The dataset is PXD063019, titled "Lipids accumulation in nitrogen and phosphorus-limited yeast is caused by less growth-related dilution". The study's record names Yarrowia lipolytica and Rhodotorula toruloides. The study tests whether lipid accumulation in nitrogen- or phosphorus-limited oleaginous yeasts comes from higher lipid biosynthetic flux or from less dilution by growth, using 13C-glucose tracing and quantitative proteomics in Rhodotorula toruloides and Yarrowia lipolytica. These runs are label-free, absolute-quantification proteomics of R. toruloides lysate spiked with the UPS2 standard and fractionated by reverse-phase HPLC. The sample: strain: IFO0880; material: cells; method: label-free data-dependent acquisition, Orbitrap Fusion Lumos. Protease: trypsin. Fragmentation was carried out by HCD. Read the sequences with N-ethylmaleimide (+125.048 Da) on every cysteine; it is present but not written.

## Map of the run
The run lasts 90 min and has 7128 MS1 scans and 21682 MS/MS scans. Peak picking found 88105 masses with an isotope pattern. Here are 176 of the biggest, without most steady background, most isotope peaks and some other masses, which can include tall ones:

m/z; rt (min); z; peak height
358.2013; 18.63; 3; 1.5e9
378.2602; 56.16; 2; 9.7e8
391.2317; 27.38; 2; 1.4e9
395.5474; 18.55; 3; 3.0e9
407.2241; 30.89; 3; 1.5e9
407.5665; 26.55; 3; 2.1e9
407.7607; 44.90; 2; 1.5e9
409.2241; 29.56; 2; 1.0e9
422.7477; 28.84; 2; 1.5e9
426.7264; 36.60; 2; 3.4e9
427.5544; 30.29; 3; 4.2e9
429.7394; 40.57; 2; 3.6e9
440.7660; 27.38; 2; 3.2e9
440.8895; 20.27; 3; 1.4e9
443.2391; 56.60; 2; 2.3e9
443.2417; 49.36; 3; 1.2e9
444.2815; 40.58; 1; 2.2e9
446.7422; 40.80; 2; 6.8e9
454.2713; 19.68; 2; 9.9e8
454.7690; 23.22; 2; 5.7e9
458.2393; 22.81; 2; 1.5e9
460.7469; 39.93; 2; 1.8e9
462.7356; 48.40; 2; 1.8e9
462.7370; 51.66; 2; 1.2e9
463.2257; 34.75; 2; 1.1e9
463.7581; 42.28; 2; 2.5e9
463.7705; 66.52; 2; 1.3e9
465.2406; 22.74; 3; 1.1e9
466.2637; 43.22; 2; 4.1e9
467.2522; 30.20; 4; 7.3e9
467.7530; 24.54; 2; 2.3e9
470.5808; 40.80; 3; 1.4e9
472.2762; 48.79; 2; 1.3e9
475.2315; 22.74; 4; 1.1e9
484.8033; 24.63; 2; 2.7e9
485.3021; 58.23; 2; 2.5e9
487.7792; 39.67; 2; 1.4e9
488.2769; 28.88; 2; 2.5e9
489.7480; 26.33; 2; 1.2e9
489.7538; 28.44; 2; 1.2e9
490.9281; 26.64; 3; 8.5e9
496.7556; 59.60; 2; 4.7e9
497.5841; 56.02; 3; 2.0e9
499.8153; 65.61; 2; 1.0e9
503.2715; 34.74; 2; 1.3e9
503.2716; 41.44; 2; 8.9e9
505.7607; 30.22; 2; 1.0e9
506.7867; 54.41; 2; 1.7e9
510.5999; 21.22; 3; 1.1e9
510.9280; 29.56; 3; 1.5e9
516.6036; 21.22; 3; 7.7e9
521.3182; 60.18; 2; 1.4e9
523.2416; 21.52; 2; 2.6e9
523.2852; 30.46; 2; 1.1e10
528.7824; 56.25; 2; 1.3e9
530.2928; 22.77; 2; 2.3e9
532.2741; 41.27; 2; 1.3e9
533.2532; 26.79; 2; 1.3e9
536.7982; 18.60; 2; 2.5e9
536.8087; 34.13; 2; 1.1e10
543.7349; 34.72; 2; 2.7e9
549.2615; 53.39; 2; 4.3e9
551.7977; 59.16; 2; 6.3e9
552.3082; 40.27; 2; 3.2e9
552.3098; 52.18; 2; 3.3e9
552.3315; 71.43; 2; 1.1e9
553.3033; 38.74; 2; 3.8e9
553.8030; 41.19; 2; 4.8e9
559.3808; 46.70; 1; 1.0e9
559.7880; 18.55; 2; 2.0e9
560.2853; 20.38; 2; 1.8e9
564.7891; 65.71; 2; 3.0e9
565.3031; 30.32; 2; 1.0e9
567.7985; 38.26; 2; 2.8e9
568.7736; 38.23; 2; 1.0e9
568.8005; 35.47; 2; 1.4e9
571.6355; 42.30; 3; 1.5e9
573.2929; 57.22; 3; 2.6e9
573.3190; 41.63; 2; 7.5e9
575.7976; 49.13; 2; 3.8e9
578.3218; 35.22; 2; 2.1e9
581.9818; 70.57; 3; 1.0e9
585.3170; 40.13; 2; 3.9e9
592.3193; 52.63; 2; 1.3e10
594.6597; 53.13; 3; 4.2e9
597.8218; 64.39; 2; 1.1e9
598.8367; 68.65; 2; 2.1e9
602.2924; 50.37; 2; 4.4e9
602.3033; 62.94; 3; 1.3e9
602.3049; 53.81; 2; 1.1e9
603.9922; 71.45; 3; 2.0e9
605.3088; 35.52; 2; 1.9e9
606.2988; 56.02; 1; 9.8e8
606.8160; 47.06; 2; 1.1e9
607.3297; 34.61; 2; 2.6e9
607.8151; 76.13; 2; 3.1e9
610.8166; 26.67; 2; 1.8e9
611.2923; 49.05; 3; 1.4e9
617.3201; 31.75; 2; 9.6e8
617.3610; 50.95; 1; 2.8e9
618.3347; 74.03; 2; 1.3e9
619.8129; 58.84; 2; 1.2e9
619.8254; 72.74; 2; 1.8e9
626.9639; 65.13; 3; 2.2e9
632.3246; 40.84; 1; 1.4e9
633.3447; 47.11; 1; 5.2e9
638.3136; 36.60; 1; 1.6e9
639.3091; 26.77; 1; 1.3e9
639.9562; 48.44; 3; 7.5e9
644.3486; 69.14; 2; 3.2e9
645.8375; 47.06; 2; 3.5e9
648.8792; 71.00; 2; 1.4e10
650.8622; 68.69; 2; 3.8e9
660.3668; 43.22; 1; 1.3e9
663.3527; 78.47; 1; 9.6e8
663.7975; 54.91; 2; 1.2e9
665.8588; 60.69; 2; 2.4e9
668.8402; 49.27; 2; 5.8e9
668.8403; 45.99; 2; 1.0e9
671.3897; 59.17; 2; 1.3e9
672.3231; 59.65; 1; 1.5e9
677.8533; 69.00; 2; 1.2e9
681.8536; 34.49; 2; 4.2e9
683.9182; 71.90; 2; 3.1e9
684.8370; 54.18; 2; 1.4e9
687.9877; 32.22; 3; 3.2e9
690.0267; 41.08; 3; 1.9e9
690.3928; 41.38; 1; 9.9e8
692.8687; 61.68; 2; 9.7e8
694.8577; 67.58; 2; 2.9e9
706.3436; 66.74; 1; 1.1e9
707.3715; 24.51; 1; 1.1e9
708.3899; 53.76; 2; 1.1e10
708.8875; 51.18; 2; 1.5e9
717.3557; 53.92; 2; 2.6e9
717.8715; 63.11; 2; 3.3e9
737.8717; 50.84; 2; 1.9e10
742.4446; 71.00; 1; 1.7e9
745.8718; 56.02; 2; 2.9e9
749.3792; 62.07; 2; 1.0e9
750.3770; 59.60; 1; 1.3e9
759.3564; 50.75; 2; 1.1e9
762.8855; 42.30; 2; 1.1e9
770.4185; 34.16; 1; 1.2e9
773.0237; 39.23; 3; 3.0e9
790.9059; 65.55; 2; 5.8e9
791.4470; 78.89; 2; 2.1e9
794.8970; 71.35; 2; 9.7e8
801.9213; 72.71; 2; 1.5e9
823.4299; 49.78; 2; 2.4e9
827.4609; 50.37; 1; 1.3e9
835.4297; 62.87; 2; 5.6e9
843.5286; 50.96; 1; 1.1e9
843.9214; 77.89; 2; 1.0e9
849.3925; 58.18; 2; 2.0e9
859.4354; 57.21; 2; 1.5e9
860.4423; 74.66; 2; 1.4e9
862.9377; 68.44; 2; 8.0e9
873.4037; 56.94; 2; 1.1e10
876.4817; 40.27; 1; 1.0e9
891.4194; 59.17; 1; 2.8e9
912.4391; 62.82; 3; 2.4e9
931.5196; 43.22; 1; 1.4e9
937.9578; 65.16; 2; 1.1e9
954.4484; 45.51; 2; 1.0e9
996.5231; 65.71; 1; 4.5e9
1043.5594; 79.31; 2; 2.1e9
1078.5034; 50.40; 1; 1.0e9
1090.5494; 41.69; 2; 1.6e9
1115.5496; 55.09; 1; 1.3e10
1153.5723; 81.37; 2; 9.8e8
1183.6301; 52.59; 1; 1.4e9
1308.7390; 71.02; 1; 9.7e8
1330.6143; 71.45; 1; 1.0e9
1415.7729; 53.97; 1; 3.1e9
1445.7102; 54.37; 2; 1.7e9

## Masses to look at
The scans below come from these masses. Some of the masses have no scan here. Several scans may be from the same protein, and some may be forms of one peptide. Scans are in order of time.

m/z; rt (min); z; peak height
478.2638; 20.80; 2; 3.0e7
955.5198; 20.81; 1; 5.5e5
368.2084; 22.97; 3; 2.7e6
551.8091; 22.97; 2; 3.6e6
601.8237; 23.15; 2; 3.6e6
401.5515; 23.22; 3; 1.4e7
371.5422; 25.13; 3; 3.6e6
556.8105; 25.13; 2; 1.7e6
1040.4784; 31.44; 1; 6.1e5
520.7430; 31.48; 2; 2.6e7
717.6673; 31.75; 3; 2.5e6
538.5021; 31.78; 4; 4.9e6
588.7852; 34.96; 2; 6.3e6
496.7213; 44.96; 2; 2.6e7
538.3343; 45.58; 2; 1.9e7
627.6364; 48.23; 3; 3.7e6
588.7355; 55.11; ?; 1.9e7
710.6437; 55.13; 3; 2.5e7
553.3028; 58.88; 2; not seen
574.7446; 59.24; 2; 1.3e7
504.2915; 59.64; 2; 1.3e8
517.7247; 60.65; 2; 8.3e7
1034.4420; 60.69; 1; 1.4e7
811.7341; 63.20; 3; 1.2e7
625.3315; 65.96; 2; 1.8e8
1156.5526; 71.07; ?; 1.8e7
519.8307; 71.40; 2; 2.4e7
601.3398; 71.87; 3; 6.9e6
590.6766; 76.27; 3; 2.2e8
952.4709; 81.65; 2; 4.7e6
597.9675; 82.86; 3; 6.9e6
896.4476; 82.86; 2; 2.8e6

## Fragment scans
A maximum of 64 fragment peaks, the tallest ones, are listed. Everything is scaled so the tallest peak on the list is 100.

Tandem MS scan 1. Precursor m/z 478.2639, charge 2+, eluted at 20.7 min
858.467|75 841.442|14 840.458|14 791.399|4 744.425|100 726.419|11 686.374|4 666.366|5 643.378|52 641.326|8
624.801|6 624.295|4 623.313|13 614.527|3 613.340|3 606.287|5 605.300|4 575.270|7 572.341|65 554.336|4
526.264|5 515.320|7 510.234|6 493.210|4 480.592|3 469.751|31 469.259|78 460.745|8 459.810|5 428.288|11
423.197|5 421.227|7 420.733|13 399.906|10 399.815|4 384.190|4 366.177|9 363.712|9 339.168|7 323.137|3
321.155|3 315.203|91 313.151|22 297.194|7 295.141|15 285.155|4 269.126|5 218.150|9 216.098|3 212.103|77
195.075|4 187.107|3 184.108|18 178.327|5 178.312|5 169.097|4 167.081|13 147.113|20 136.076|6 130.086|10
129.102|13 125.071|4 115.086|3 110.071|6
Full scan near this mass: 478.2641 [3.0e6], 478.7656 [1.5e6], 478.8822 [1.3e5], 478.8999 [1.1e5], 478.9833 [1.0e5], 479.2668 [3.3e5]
Ions assigned: y1-H2O+ = 129.102, y1-NH3+ = 130.086, y1+ = 147.113, internal-PA = 169.097, a2+ = 184.108, b2-NH3+ = 195.075, b2+ = 212.103, internal-NT = 216.098, y2+ = 218.150, a3+ = 285.155, b3-H2O+ = 295.141, y3-H2O+ = 297.194, b3+ = 313.151, y3+ = 315.203, y8-H2O++ = 363.712, b4-H2O+ = 366.177, b4+ = 384.190, y9-H2O++ = 420.733, y9-NH3++ = 421.227, b5-H2O+ = 423.197, y4+ = 428.288, p-H2O++ = 469.259, p-NH3++ = 469.751, b6-H2O+ = 510.234, y5+ = 515.320, y6-H2O+ = 554.336, y6+ = 572.341, b7-H2O+ = 623.313, b7-NH3+ = 624.295, b7+ = 641.326, y7+ = 643.378, y8-H2O+ = 726.419, y8+ = 744.425, b9-H2O+ = 791.399, y9-H2O+ = 840.458, y9-NH3+ = 841.442, y9+ = 858.467
Ranking:
1. PNTAGSLPAK (confidence 0.99)
Source protein: BY PROTMAP: gi|647396724|emb|CDR39189.1| RHTO0S04e02630g1_1 [Rhodosporidium toruloides] (FGENESH: predicted gene_9.251, A0A0K3CH50)

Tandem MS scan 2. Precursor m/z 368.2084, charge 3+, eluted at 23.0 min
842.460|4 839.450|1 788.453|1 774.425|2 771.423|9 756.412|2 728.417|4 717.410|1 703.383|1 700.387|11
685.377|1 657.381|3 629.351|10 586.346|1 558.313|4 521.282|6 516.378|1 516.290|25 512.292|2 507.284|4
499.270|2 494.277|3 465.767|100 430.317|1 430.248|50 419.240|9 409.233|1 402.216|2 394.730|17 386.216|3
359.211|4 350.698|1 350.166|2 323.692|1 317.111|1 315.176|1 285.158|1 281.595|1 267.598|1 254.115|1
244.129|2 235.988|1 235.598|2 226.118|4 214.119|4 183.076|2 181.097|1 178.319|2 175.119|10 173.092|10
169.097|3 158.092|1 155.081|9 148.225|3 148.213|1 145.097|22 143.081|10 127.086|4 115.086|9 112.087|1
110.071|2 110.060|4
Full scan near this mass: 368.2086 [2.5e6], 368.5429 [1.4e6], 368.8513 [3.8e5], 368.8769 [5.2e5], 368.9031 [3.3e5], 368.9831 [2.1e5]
Ions assigned: immonium R-NH3 = 112.087, internal-AA-CO = 115.086, internal-AA = 143.081, a2+ = 145.097, b2-H2O+ = 155.081, y1-NH3+ = 158.092, b2+ = 173.092, y1+ = 175.119, internal-AAA = 214.119, b3-H2O+ = 226.118, b3+ = 244.129, internal-AAAA = 285.158, y5-NH3++ = 315.176, y5++ = 323.692, y6-NH3++ = 350.698, y6++ = 359.211, y7-NH3++ = 386.216, y7++ = 394.730, y3-NH3+ = 402.216, y3+ = 419.240, y8++ = 430.248, y9++ = 465.767, y10-H2O++ = 507.284, y10++ = 516.290, y4-NH3+ = 558.313, y5-NH3+ = 629.351, y6-NH3+ = 700.387, y6+ = 717.410, y7-NH3+ = 771.423, y7+ = 788.453, y8-NH3+ = 842.460
Ranking:
1. ATAAAAARPFR (confidence 0.99)
Source protein: NADPH:adrenodoxin oxidoreductase, mitochondrial (FGENESH: predicted gene_9.444, A0A0K3CKM0)

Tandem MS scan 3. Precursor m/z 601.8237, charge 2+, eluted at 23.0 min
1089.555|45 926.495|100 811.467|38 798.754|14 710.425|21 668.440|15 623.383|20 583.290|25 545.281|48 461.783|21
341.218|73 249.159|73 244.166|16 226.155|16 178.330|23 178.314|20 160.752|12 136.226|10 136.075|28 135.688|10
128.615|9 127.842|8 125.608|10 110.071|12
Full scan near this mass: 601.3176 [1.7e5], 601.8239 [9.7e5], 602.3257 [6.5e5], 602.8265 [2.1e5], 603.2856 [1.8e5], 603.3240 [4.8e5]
Ions assigned: immonium Y = 136.075, y2-H2O+ = 226.155, y2+ = 244.166, a2+ = 249.159, y3+ = 341.218, y10++ = 545.281, y6+ = 623.383, y7+ = 710.425, y8+ = 811.467, y9+ = 926.495, y10+ = 1089.555
Ranking:
1. IYDTSGPKPPK (confidence 0.99)
Source protein: Heat shock protein Hsp90 (Rt10032_c01g0010, A0A511K6N0)

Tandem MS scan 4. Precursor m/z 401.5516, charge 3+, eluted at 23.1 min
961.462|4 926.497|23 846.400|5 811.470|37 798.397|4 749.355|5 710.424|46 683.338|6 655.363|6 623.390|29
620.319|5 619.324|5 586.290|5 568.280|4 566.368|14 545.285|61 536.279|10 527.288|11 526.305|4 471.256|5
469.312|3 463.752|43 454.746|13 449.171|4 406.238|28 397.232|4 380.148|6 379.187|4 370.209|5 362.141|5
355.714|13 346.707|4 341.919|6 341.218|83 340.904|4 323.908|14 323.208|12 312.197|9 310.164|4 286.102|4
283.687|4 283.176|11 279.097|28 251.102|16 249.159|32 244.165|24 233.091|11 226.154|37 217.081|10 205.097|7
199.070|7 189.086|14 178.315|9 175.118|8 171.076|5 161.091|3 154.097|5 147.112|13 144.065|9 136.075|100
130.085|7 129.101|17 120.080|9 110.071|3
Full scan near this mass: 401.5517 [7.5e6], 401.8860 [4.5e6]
The same neutral mass as scan 3, at another charge and at about the same time. Shared peaks include that scan's y2+, y3+, y6+, y7+, y8+, y9+ and y10++.
Ions assigned: y1-H2O+ = 129.101, y1-NH3+ = 130.085, immonium Y = 136.075, y1+ = 147.112, internal-TS-CO = 161.091, internal-TS-H2O = 171.076, internal-TS = 189.086, internal-DT-H2O = 199.070, internal-DT = 217.081, y2-H2O+ = 226.154, y2+ = 244.165, a2+ = 249.159, internal-YD-CO = 251.102, internal-YD = 279.097, internal-GPK = 283.176, y5++ = 283.687, y6++ = 312.197, y3-H2O+ = 323.208, y3+ = 341.218, y7-H2O++ = 346.707, y7++ = 355.714, internal-SGPK = 370.209, internal-YDT = 380.148, y8-H2O++ = 397.232, y8++ = 406.238, y9-H2O++ = 454.746, y9++ = 463.752, y4+ = 469.312, y10-H2O++ = 536.279, y10++ = 545.285, y5+ = 566.368, y6+ = 623.390, y7+ = 710.424, y8+ = 811.470, y9+ = 926.497
Ranking:
1. IYDTSGPKPPK (confidence 0.99)
Source protein: Heat shock protein Hsp90 (Rt10032_c01g0010, A0A511K6N0)

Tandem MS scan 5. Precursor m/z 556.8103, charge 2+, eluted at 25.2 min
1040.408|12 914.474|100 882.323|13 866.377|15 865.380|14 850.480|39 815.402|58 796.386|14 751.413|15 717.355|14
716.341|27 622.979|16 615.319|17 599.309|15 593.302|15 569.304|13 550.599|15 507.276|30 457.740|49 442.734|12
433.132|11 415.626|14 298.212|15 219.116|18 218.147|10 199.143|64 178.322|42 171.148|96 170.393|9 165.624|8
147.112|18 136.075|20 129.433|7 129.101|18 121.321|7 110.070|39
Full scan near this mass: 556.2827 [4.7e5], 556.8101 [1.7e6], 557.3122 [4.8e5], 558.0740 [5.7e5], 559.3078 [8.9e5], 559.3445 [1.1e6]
Ions assigned: immonium H = 110.070, y1-H2O+ = 129.101, y1+ = 147.112, a2+ = 171.148, b2+ = 199.143, y2+ = 218.147, b3+ = 298.212, y8++ = 457.740, y9++ = 507.276, y5+ = 569.304, y6+ = 716.341, y7+ = 815.402, y8-CH4SO+ = 850.480, y8+ = 914.474
Ranking:
1. VVVVM(ox)DHVAK (confidence 0.99)
Source protein: Succinyl-CoA:3-ketoacid-coenzyme A transferase (RHTO0S_06e02872g, A0A061B1Q2)

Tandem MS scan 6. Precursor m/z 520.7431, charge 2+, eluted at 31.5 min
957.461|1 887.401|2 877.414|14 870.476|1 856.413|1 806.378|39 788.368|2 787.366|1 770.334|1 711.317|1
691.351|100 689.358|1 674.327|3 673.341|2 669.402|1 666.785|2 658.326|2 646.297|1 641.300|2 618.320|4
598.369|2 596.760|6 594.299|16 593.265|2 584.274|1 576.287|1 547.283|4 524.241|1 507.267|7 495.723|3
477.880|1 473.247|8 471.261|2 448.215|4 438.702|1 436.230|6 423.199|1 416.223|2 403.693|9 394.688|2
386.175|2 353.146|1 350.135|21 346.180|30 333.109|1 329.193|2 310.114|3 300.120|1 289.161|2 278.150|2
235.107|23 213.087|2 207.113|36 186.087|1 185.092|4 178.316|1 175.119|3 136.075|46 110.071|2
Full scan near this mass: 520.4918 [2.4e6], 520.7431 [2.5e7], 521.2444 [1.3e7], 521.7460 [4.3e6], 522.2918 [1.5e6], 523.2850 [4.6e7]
Ions assigned: immonium Y = 136.075, y1+ = 175.119, internal-PS = 185.092, a2+ = 207.113, internal-DP = 213.087, b2+ = 235.107, y2+ = 289.161, internal-DPS = 300.120, y6++ = 346.180, b3+ = 350.135, y7-H2O++ = 394.688, y7++ = 403.693, y3+ = 436.230, y4+ = 507.267, y5-H2O+ = 576.287, y5+ = 594.299, y6-H2O+ = 673.341, y6-NH3+ = 674.327, y6+ = 691.351, y7-H2O+ = 788.368, y7+ = 806.378, y8+ = 877.414
Ranking:
1. YADPSAFNR (confidence 0.99)
Source protein: Heat shock protein Hsp90 (Rt10032_c01g0010, A0A511K6N0)

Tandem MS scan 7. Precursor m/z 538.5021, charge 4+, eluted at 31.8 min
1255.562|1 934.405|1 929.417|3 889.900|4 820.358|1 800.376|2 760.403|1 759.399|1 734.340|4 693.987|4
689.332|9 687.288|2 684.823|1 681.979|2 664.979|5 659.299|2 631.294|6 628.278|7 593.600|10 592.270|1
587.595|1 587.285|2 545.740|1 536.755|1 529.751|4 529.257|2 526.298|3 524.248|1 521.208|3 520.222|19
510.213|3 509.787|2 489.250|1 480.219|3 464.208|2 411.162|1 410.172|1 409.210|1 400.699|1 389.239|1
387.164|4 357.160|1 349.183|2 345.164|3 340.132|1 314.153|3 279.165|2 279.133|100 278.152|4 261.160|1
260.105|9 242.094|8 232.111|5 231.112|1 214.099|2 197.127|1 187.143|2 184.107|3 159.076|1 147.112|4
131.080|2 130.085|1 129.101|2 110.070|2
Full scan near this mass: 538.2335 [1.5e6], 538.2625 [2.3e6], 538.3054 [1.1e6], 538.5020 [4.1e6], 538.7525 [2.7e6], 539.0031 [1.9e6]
Ions assigned: immonium H = 110.070, a2+ = 131.080, b2+ = 159.076, y6++ = 345.164, y3+ = 349.183, internal-MPQ = 357.160, internal-GTDH = 411.162, y4+ = 464.208, y5+ = 592.270, y16+++ = 593.600, y11++ = 628.278, y17+++ = 631.294, y18+++ = 664.979, y12++ = 684.823, y19+++ = 693.987, y7+ = 820.358, y16++ = 889.900, y8+ = 934.405, y11+ = 1255.562
Ranking:
1. ASTIGTDHIPSHNMPQN(deam)SSR (confidence 0.95)
Source protein: BY PROTMAP: gi|647396724|emb|CDR39189.1| RHTO0S04e02630g1_1 [Rhodosporidium toruloides] (FGENESH: predicted gene_9.251, A0A0K3CH50)

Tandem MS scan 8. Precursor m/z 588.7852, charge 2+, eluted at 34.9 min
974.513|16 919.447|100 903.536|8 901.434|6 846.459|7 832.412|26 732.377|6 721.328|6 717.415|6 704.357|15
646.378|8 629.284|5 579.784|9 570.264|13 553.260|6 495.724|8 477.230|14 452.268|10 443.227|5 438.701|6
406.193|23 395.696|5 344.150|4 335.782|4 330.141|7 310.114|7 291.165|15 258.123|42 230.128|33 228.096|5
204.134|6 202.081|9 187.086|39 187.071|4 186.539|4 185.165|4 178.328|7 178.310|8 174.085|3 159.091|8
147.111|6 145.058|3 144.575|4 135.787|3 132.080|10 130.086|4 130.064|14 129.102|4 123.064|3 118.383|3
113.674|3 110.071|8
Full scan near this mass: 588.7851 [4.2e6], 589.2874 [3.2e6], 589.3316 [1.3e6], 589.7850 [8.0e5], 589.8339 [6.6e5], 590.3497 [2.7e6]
Ions assigned: y1-H2O+ = 129.102, y1-NH3+ = 130.086, y1+ = 147.111, immonium W = 159.091, internal-AD = 187.071, y2+ = 204.134, a2+ = 230.128, b2+ = 258.123, y3+ = 291.165, internal-SGAN = 330.141, y4+ = 406.193, y5+ = 477.230, y11++ = 553.260, p-H2O++ = 579.784, y7+ = 704.357, y9+ = 832.412, y10-H2O+ = 901.434, y10+ = 919.447
Ranking:
1. AWSGANLADSGK (confidence 0.99)
Source protein: Rho GTPase (Rt10032_c01g0248, A0A511K7A8)

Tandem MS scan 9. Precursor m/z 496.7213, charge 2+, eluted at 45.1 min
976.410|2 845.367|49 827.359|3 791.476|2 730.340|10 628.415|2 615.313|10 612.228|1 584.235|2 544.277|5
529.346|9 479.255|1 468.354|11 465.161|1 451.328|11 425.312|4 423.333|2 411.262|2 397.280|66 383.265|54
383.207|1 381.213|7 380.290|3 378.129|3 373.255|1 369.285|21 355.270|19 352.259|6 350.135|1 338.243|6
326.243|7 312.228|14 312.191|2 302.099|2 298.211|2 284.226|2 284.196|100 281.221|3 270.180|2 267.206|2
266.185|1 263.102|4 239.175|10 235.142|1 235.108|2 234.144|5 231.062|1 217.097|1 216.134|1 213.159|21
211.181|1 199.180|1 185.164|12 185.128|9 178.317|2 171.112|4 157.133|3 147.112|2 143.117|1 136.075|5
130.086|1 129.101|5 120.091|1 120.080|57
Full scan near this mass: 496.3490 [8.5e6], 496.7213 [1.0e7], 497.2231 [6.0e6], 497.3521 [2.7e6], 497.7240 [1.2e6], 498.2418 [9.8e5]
Ions assigned: -
Ranking: none found

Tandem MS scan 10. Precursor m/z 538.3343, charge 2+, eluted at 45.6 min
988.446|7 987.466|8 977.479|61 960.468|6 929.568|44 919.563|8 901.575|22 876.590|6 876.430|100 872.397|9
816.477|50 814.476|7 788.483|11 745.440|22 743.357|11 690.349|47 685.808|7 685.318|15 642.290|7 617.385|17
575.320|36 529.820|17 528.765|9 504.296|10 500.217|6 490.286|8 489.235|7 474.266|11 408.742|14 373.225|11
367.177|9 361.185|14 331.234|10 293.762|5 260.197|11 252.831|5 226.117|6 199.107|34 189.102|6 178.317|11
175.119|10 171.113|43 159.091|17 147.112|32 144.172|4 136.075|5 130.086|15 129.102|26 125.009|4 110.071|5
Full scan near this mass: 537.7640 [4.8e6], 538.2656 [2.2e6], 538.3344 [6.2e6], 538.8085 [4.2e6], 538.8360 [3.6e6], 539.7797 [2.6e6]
Ions assigned: y1-H2O+ = 129.102, y1-NH3+ = 130.086, immonium Y = 136.075, y1+ = 147.112, y2+ = 260.197, y3+ = 331.234, b6++ = 373.225, b7++ = 408.742, b4+ = 504.296, p-NH3++ = 529.820, b5+ = 617.385, b6+ = 745.440, a7+ = 788.483, b7+ = 816.477, y8+ = 919.563, b8+ = 929.568
Ranking:
1. RYLALQALK (confidence 0.98)
Source protein: Armadillo-type fold (FGENESH: predicted gene_6.8, A0A0K3CFC4)

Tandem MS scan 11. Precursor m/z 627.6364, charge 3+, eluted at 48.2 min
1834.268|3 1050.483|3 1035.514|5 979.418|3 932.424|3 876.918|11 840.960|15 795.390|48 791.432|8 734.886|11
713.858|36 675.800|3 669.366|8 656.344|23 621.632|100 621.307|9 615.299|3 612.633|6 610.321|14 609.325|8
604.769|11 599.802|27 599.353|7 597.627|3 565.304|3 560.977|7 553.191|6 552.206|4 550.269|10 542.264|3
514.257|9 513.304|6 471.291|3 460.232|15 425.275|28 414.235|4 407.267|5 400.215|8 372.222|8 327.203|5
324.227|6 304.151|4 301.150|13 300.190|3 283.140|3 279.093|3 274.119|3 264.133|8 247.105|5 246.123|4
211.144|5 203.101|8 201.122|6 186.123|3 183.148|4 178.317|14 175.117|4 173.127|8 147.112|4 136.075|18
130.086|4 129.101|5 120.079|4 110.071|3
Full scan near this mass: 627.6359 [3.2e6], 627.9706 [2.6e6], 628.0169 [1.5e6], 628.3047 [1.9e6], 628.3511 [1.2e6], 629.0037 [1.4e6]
Ions assigned: immonium Y = 136.075, y1+ = 175.117, a2+ = 264.133, b2-H2O+ = 274.119, y4+ = 460.232, y9++ = 550.269, b4-H2O+ = 552.206, b4-NH3+ = 553.191, y10++ = 599.802, p-H2O+++ = 621.632, y11++ = 656.344, y12++ = 713.858, y13++ = 795.390, y14++ = 876.918, b8-NH3+ = 1050.483
Ranking:
1. QYYDIVREPQEPGMR (confidence 0.99)
Source protein: BY PROTMAP: gi|472582587|gb|EMS20265.1| WD repeat protein [Rhodosporidium toruloides NP11] gi|647399093|emb|CDR43533.1| RHTO0S08e02740g1_1 [Rhodosporidium toruloides] (FGENESH: predicted gene_5.367, A0A0K3CIB8)

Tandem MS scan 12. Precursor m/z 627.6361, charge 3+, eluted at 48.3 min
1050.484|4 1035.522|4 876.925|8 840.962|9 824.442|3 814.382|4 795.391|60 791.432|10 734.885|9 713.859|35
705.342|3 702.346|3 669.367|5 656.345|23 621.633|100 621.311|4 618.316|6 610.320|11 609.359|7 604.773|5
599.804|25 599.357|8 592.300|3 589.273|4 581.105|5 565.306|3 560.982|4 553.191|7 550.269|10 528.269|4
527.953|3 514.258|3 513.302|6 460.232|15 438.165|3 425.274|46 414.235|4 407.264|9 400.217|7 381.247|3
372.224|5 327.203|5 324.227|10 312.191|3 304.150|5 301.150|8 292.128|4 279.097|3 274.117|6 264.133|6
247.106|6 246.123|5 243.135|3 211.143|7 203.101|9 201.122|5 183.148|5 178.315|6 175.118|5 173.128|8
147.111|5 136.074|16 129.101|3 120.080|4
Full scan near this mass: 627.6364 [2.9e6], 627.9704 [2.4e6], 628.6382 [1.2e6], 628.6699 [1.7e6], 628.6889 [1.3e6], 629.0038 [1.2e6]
The same precursor as scan 11 and at about the same time. The peaks in common include scan 11's y1+, y4+, y9++, y10++, y11++, y12++, y13++ and y14++.
Ions assigned: immonium Y = 136.074, y1+ = 175.118, a2+ = 264.133, b2-H2O+ = 274.117, internal-YD = 279.097, b2+ = 292.128, b3-NH3+ = 438.165, y4+ = 460.232, y9++ = 550.269, b4-NH3+ = 553.191, y5+ = 589.273, y10++ = 599.804, p-H2O+++ = 621.633, y11++ = 656.345, y12-NH3++ = 705.342, y12++ = 713.859, y13++ = 795.391, y7+ = 814.382, y14++ = 876.925, b8-NH3+ = 1050.484
Ranking:
1. QYYDIVREPQEPGMR (confidence 0.99)
Source protein: BY PROTMAP: gi|472582587|gb|EMS20265.1| WD repeat protein [Rhodosporidium toruloides NP11] gi|647399093|emb|CDR43533.1| RHTO0S08e02740g1_1 [Rhodosporidium toruloides] (FGENESH: predicted gene_5.367, A0A0K3CIB8)

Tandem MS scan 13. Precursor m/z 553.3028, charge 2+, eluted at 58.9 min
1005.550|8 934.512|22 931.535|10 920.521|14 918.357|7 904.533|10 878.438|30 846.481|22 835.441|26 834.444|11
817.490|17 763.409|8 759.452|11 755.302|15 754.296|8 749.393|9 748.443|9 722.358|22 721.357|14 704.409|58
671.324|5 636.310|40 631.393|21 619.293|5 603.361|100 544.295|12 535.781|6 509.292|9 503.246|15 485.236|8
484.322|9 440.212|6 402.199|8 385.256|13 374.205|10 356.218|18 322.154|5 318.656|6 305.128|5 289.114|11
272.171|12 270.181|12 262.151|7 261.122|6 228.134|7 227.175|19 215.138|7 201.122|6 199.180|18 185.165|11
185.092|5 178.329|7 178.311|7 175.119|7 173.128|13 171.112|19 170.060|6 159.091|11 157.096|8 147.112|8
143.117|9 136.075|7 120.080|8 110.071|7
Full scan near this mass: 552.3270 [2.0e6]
Ions assigned: immonium F = 120.080, y1+ = 175.119, a3+ = 261.122, b3+ = 289.114, a4+ = 374.205, b4+ = 402.199, b5-H2O+ = 485.236, b5+ = 503.246, p-H2O++ = 544.295, y5+ = 603.361, y6+ = 704.409, y7+ = 817.490, y8+ = 931.535
Ranking:
1. SSNLTPALFR (confidence 0.99)
Source protein: Ribosomal RNA-processing protein 43 (FGENESH: predicted gene_8.339, A0A0K3CI26)

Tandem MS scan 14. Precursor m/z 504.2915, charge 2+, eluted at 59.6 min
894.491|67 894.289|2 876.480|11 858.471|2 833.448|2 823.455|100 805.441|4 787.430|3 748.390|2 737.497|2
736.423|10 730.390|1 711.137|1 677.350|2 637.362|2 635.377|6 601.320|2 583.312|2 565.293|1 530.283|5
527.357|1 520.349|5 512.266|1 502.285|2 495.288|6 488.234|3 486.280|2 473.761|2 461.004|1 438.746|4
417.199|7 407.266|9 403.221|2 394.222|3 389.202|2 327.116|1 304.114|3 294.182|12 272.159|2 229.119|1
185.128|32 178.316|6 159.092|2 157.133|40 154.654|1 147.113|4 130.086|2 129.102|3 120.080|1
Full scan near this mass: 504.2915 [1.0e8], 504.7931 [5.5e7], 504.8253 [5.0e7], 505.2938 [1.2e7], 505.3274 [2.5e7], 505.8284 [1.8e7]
Ions assigned: immonium F = 120.080, y1-H2O+ = 129.102, y1-NH3+ = 130.086, y1+ = 147.113, a2+ = 157.133, b2+ = 185.128, internal-DI = 229.119, b3+ = 272.159, y2+ = 294.182, internal-STD = 304.114, y3+ = 407.266, internal-STDI = 417.199, y8-H2O++ = 438.746, b5+ = 488.234, p-H2O++ = 495.288, y4+ = 520.349, b6-H2O+ = 583.312, b6+ = 601.320, y5+ = 635.377, y6+ = 736.423, y7-H2O+ = 805.441, y7+ = 823.455, y8-H2O+ = 876.480, y8+ = 894.491
Ranking:
1. IASTDILFK (confidence 0.99)
Source protein: NADPH:adrenodoxin oxidoreductase, mitochondrial (FGENESH: predicted gene_9.444, A0A0K3CKM0)

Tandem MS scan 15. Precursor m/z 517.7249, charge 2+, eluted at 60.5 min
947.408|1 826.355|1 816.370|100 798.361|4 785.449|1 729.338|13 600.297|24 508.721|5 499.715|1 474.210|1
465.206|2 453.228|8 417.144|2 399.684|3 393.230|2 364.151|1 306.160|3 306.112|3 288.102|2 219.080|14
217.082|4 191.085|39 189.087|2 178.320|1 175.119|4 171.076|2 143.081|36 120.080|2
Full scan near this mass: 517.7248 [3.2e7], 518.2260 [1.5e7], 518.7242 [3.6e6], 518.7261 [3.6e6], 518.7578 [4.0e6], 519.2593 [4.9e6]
Ions assigned: immonium F = 120.080, y1+ = 175.119, internal-SE-CO = 189.087, a2+ = 191.085, internal-SE = 217.082, b2+ = 219.080, b3-H2O+ = 288.102, b3+ = 306.112, y2+ = 306.160, internal-SEF = 364.151, y6-H2O++ = 399.684, b4-H2O+ = 417.144, y3+ = 453.228, y7-H2O++ = 465.206, y7++ = 474.210, p-H2O++ = 508.721, y4+ = 600.297, y5+ = 729.338, y6-H2O+ = 798.361, y6+ = 816.370, y7+ = 947.408
Ranking:
1. SMSEFFMR (confidence 0.99)
Source protein: Phosphatidylserine decarboxylase proenzyme 1, mitochondrial (PSD1, A0A061BR56)

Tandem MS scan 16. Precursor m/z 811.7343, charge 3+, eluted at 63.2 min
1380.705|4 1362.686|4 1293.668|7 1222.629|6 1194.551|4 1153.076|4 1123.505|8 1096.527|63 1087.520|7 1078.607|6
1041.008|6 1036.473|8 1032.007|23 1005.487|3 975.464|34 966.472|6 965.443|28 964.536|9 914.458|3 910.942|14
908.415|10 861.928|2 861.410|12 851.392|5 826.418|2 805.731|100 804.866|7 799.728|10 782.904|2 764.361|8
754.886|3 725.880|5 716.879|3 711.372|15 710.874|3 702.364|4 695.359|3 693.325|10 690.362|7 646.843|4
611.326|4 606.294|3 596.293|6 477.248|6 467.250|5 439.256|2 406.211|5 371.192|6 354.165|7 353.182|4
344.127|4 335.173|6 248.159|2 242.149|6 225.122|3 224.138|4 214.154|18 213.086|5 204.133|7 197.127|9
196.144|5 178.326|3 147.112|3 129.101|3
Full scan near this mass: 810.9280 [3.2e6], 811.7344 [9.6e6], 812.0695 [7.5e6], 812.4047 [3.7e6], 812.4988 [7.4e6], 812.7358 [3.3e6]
Ions assigned: y1-H2O+ = 129.101, y1+ = 147.112, y2+ = 204.133, a2+ = 214.154, b2-H2O+ = 224.138, b2-NH3+ = 225.122, b2+ = 242.149, y3+ = 335.173, b3-H2O+ = 353.182, b3-NH3+ = 354.165, b3+ = 371.192, y4+ = 406.211, b4-NH3+ = 467.250, y5+ = 477.248, b5-NH3+ = 596.293, y6+ = 606.294, b10-H2O++ = 611.326, b11-H2O++ = 646.843, b12-H2O++ = 690.362, y7+ = 693.325, b6-NH3+ = 695.359, b13-H2O++ = 725.880, b14-NH3++ = 754.886, y8+ = 764.361, b15-H2O++ = 782.904, y17++ = 804.866, p-H2O+++ = 805.731, b16-H2O++ = 826.418, y9+ = 851.392, y18++ = 861.410, b17-H2O++ = 861.928, y10+ = 908.415, y19++ = 910.942, b18++ = 914.458, b8-NH3+ = 964.536, y11+ = 965.443, y20++ = 975.464, b20-H2O++ = 1005.487, y21++ = 1032.007, y12+ = 1036.473, b21-H2O++ = 1041.008, y22-H2O++ = 1087.520, y22++ = 1096.527, y13+ = 1123.505, y23++ = 1153.076, y14+ = 1194.551, b10-NH3+ = 1222.629, b11-NH3+ = 1293.668, b12-NH3+ = 1380.705
Ranking:
1. QIEIEVLREEASAGGSASEAAMGK (confidence 0.99)
Source protein: Succinyl-CoA:3-ketoacid-coenzyme A transferase (RHTO0S_06e02872g, A0A061B1Q2)

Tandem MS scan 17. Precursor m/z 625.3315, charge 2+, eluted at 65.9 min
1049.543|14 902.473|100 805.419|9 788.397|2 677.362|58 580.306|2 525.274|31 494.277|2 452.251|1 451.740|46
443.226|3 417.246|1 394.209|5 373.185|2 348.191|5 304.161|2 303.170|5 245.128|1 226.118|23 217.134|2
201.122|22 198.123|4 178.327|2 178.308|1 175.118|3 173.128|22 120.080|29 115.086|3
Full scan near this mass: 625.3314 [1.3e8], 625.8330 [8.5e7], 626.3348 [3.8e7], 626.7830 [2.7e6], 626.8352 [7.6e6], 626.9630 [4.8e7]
Ions assigned: immonium F = 120.080, a2+ = 173.128, y1+ = 175.118, internal-PQ-CO = 198.123, b2+ = 201.122, internal-FP-CO = 217.134, internal-PQ = 226.118, internal-FP = 245.128, y2+ = 304.161, b3+ = 348.191, internal-FPQ = 373.185, y6-H2O++ = 394.209, y3+ = 417.246, y7-NH3++ = 443.226, y7++ = 451.740, y8++ = 525.274, y4+ = 580.306, y5+ = 677.362, y6-NH3+ = 788.397, y6+ = 805.419, y7+ = 902.473, y8+ = 1049.543
Ranking:
1. SLFPQPYLER (confidence 0.99)
Source protein: Ribosomal RNA-processing protein 43 (FGENESH: predicted gene_8.339, A0A0K3CI26)

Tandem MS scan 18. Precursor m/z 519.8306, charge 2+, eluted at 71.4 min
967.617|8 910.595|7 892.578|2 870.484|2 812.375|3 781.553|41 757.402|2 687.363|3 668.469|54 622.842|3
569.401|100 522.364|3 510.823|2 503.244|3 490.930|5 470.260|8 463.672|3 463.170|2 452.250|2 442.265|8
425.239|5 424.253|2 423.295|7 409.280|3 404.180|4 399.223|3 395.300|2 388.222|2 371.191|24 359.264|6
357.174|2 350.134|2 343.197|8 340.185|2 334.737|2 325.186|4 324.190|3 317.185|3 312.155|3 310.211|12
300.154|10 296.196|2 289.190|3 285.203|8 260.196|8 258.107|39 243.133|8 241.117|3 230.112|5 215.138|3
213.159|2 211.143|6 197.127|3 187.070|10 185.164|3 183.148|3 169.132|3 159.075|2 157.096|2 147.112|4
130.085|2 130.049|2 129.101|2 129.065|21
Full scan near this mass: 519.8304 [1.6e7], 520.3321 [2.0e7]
Ions assigned: b2+ = 129.065, y1-H2O+ = 129.101, y1-NH3+ = 130.085, y1+ = 147.112, internal-GE-CO = 159.075, internal-VP-CO = 169.132, internal-PL-CO = 183.148, internal-LV-CO = 185.164, internal-GE = 187.070, internal-VP = 197.127, internal-PL = 211.143, internal-LV = 213.159, internal-EL-CO = 215.138, a3+ = 230.112, internal-EL = 243.133, b3+ = 258.107, y2+ = 260.196, y5++ = 285.203, internal-GEL = 300.154, internal-LVP = 310.211, y6++ = 334.737, a4+ = 343.197, y3+ = 359.264, b4+ = 371.191, internal-GELV = 399.223, internal-VPLV = 409.280, internal-LVPL = 423.295, a5+ = 442.265, b5-H2O+ = 452.250, b5+ = 470.260, p-H2O++ = 510.823, y5+ = 569.401, y6+ = 668.469, y7+ = 781.553, y8-H2O+ = 892.578, y8+ = 910.595, y9+ = 967.617
Ranking:
1. AGELVPLVLK (confidence 0.99)
Source protein: Armadillo-type fold (FGENESH: predicted gene_6.8, A0A0K3CFC4)

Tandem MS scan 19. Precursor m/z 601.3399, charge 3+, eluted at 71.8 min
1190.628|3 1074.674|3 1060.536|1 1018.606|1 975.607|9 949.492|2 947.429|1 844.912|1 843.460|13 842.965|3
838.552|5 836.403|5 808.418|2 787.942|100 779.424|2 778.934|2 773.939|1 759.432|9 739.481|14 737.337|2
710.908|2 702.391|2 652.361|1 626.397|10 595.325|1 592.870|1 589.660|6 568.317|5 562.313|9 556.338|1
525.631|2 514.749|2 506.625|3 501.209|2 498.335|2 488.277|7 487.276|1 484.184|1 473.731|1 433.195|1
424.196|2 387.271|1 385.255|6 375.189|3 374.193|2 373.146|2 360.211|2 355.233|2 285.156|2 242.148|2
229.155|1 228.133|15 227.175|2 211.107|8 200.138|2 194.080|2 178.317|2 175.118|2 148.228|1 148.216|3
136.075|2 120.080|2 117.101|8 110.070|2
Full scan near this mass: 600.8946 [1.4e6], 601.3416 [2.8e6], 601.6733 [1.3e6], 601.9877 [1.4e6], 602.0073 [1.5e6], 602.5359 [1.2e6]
Ions assigned: immonium H = 110.070, y1+ = 175.118, a2+ = 200.138, b2-NH3+ = 211.107, b2+ = 228.133, internal-IGA = 242.148, b3+ = 285.156, internal-IGAL = 355.233, y3+ = 385.255, b8-H2O++ = 473.731, y4+ = 498.335, internal-QGPW(diox) = 501.209, y13+++ = 506.625, y14+++ = 525.631, y15+++ = 568.317, y6+ = 626.397, y12-NH3++ = 702.391, y12++ = 710.908, y7+ = 739.481, y13++ = 759.432, y14-NH3++ = 779.424, y14++ = 787.942, y8+ = 838.552, y15-NH3++ = 843.460, b8-NH3+ = 947.429, y9+ = 975.607, y10+ = 1074.674
Ranking:
1. VQGPW(diox)QVHVIGALPLR (confidence 0.85)
Source protein: Phosphatidylserine decarboxylase proenzyme 1, mitochondrial (PSD1, A0A061BR56)

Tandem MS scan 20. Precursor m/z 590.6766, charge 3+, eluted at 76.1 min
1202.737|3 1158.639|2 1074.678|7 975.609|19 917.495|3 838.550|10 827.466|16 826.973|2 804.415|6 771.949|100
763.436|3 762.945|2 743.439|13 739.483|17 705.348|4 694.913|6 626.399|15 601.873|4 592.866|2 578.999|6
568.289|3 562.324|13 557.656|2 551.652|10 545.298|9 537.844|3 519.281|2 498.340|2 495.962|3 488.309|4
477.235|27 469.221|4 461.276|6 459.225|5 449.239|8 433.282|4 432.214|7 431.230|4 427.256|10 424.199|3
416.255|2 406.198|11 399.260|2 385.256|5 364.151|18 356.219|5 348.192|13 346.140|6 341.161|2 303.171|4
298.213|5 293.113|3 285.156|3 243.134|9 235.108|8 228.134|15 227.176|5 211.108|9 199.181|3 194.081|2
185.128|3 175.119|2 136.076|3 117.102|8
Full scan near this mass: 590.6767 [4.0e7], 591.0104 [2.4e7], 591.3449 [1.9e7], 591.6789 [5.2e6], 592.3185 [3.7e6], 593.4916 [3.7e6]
Compared with scan 19, this peptide measures about 31.99 Da lighter. Shared peaks include that scan's y1+, y3+, y4+, y6+, y7+, y8+, y9+ and y10+. Shifted by that mass, divided by the ion's charge: that scan's y12++ to 694.913, y13++ to 743.439, y13+++ to 495.962, y14++ to 771.949, y15+++ to 557.656.
Ions assigned: y1+ = 175.119, internal-AL = 185.128, b2-NH3+ = 211.108, b2+ = 228.134, b3+ = 285.156, internal-GPW = 341.161, y3+ = 385.256, internal-QGPW = 469.221, y9++ = 488.309, y13+++ = 495.962, y4+ = 498.340, y10++ = 537.844, y15+++ = 557.656, b5+ = 568.289, y11++ = 601.873, y6+ = 626.399, y12++ = 694.913, y7+ = 739.483, y13++ = 743.439, y14-NH3++ = 763.436, y14++ = 771.949, y15-NH3++ = 827.466, y8+ = 838.550, y9+ = 975.609, y10+ = 1074.678, y11+ = 1202.737
Ranking:
1. VQGPWQVHVIGALPLR (confidence 0.99)
Source protein: Phosphatidylserine decarboxylase proenzyme 1, mitochondrial (PSD1, A0A061BR56)

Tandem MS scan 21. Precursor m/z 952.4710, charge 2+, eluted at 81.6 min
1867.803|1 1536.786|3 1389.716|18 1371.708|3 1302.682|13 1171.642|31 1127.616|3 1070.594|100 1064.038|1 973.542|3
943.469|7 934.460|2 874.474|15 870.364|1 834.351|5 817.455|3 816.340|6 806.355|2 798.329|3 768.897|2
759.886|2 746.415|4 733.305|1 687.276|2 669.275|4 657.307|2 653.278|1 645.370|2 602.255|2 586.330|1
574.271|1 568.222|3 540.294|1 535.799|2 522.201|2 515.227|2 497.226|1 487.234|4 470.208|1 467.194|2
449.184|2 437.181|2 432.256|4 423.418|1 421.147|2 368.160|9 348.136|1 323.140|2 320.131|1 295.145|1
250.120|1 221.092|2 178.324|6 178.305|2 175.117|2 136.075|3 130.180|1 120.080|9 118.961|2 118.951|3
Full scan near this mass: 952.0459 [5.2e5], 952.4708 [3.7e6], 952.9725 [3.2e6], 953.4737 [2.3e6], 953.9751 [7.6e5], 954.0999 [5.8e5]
Ions assigned: immonium F = 120.080, immonium Y = 136.075, y1+ = 175.117, b2+ = 221.092, internal-FF = 295.145, b3+ = 368.160, y4+ = 432.256, internal-FSMT = 467.194, a4+ = 487.234, b4+ = 515.227, y11++ = 535.799, y12++ = 586.330, b5+ = 602.255, y6+ = 645.370, b6+ = 733.305, y7+ = 746.415, y15-H2O++ = 759.886, y15++ = 768.897, a7+ = 806.355, b7-H2O+ = 816.340, y8+ = 817.455, b7+ = 834.351, y9+ = 874.474, p-H2O++ = 943.469, y10+ = 973.542, y11+ = 1070.594, y12+ = 1171.642, y13+ = 1302.682, y14-H2O+ = 1371.708, y14+ = 1389.716, y15+ = 1536.786
Ranking:
1. YGFFSMTPVGATNVGSIR (confidence 0.99)
Source protein: Phosphatidylserine decarboxylase proenzyme 1, mitochondrial (PSD1, A0A061BR56)

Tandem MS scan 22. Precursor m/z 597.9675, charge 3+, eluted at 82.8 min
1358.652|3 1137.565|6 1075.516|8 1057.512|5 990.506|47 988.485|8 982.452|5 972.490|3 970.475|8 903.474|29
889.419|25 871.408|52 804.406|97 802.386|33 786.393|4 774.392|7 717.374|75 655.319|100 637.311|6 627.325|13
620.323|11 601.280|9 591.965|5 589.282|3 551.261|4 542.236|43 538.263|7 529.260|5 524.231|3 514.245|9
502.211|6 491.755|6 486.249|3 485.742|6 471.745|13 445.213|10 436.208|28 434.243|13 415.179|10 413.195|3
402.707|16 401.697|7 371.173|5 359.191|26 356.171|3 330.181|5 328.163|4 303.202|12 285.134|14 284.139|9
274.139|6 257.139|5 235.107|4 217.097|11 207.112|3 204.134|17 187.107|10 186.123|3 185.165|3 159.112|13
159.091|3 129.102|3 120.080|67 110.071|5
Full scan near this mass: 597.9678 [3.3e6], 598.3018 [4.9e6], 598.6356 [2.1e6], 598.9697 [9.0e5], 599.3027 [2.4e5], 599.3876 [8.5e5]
Ions assigned: immonium H = 110.071, immonium F = 120.080, y1-H2O+ = 129.102, immonium W = 159.091, y2-H2O+ = 186.123, y2-NH3+ = 187.107, y2+ = 204.134, internal-FS-CO = 207.112, internal-FS-H2O = 217.097, internal-FS = 235.107, a2+ = 257.139, internal-SVS = 274.139, internal-PW = 284.139, b2+ = 285.134, y3+ = 303.202, b6++ = 328.163, b3+ = 356.171, y6++ = 359.191, internal-SPW = 371.173, b7++ = 401.697, y7++ = 402.707, b4+ = 413.195, internal-PWM = 415.179, y4+ = 434.243, b8-H2O++ = 436.208, b8++ = 445.213, b9-H2O++ = 485.742, internal-SPWM = 502.211, internal-PWMV = 514.245, b10-H2O++ = 529.260, b10++ = 538.263, b5+ = 542.236, p-H2O+++ = 591.965, y5+ = 620.323, a6+ = 627.325, b6-H2O+ = 637.311, b6+ = 655.319, y6+ = 717.374, a7+ = 774.392, y7-H2O+ = 786.393, b7+ = 802.386, y7+ = 804.406, b8-H2O+ = 871.408, b8+ = 889.419, y8+ = 903.474, b9-H2O+ = 970.475, y9-H2O+ = 972.490, b9+ = 988.485, y9+ = 990.506, b10-H2O+ = 1057.512, b10+ = 1075.516, y10+ = 1137.565, b12+ = 1358.652
Ranking:
1. HFAGELFSVSPWMVGK (confidence 0.99)
Source protein: Phosphatidylserine decarboxylase proenzyme 1, mitochondrial (PSD1, A0A061BR56)

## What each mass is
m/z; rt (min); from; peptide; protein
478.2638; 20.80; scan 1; PNTAGSLPAK; BY PROTMAP: gi|647396724|emb|CDR39189.1| RHTO0S04e02630g1_1 [Rhodosporidium toruloides] (A0A0K3CH50)
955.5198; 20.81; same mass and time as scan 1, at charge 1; PNTAGSLPAK; BY PROTMAP: gi|647396724|emb|CDR39189.1| RHTO0S04e02630g1_1 [Rhodosporidium toruloides] (A0A0K3CH50)
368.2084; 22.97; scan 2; ATAAAAARPFR; NADPH:adrenodoxin oxidoreductase, mitochondrial (A0A0K3CKM0)
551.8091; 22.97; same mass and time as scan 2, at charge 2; ATAAAAARPFR; NADPH:adrenodoxin oxidoreductase, mitochondrial (A0A0K3CKM0)
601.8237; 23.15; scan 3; IYDTSGPKPPK; Heat shock protein Hsp90 (A0A511K6N0)
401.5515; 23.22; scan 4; IYDTSGPKPPK; Heat shock protein Hsp90 (A0A511K6N0)
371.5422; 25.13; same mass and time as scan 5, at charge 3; VVVVM(ox)DHVAK; Succinyl-CoA:3-ketoacid-coenzyme A transferase (A0A061B1Q2)
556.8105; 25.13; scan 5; VVVVM(ox)DHVAK; Succinyl-CoA:3-ketoacid-coenzyme A transferase (A0A061B1Q2)
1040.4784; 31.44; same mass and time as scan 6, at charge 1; YADPSAFNR; Heat shock protein Hsp90 (A0A511K6N0)
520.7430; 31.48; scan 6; YADPSAFNR; Heat shock protein Hsp90 (A0A511K6N0)
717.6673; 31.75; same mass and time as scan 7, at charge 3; ASTIGTDHIPSHNMPQN(deam)SSR; BY PROTMAP: gi|647396724|emb|CDR39189.1| RHTO0S04e02630g1_1 [Rhodosporidium toruloides] (A0A0K3CH50)
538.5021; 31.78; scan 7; ASTIGTDHIPSHNMPQN(deam)SSR; BY PROTMAP: gi|647396724|emb|CDR39189.1| RHTO0S04e02630g1_1 [Rhodosporidium toruloides] (A0A0K3CH50)
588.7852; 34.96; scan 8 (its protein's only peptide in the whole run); AWSGANLADSGK; Rho GTPase (A0A511K7A8) (rests on one peptide)
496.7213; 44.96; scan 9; unlabelled; -
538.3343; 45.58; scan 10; RYLALQALK; Armadillo-type fold (A0A0K3CFC4)
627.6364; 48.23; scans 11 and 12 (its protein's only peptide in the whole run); QYYDIVREPQEPGMR; BY PROTMAP: gi|472582587|gb|EMS20265.1| WD repeat protein [Rhodosporidium toruloides NP11] gi|647399093|emb|CDR43533.1| RHTO0S08e02740g1_1 [Rhodosporidium toruloides] (A0A0K3CIB8) (rests on one peptide)
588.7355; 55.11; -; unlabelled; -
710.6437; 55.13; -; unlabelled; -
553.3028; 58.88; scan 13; SSNLTPALFR; Ribosomal RNA-processing protein 43 (A0A0K3CI26)
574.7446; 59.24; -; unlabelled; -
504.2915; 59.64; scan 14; IASTDILFK; NADPH:adrenodoxin oxidoreductase, mitochondrial (A0A0K3CKM0)
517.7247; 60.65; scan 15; SMSEFFMR; PSD1
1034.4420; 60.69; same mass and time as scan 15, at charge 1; SMSEFFMR; PSD1
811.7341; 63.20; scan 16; QIEIEVLREEASAGGSASEAAMGK; Succinyl-CoA:3-ketoacid-coenzyme A transferase (A0A061B1Q2)
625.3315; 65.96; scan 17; SLFPQPYLER; Ribosomal RNA-processing protein 43 (A0A0K3CI26)
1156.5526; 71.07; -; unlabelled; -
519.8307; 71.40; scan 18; AGELVPLVLK; Armadillo-type fold (A0A0K3CFC4)
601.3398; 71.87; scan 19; VQGPW(diox)QVHVIGALPLR; PSD1
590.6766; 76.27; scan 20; VQGPWQVHVIGALPLR; PSD1
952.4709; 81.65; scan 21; YGFFSMTPVGATNVGSIR; PSD1
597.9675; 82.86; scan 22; HFAGELFSVSPWMVGK; PSD1
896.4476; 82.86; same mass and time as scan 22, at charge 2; HFAGELFSVSPWMVGK; PSD1

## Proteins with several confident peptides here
- Scans 1 and 7: 2 peptides of BY PROTMAP: gi|647396724|emb|CDR39189.1| RHTO0S04e02630g1_1 [Rhodosporidium toruloides] (FGENESH: predicted gene_9.251, A0A0K3CH50). These scans cover residues 179-198 and 707-716 of its 1229 residues.
- Scans 2 and 14: 2 peptides of NADPH:adrenodoxin oxidoreductase, mitochondrial (FGENESH: predicted gene_9.444, A0A0K3CKM0). These scans cover residues 27-37 and 393-401 of its 533 residues.
- Scans 3, 4 and 6: 2 peptides of Heat shock protein Hsp90 (Rt10032_c01g0010, A0A511K6N0). These scans cover residues 302-312 and 343-351 of its 1204 residues.
- Scans 5 and 16: 2 peptides of Succinyl-CoA:3-ketoacid-coenzyme A transferase (RHTO0S_06e02872g, A0A061B1Q2). These scans cover residues 272-295 and 438-447 of its 519 residues.
- Scans 10 and 18: 2 peptides of Armadillo-type fold (FGENESH: predicted gene_6.8, A0A0K3CFC4). These scans cover residues 255-264 and 969-977 of its 1290 residues.
- Scans 13 and 17: 2 peptides of Ribosomal RNA-processing protein 43 (FGENESH: predicted gene_8.339, A0A0K3CI26). These scans cover residues 7-26 of its 298 residues.
- Scans 15, 19, 20, 21 and 22: 4 peptides of Phosphatidylserine decarboxylase proenzyme 1, mitochondrial (PSD1, A0A061BR56). These scans cover residues 183-198, 245-252, 430-445 and 464-481 of its 565 residues.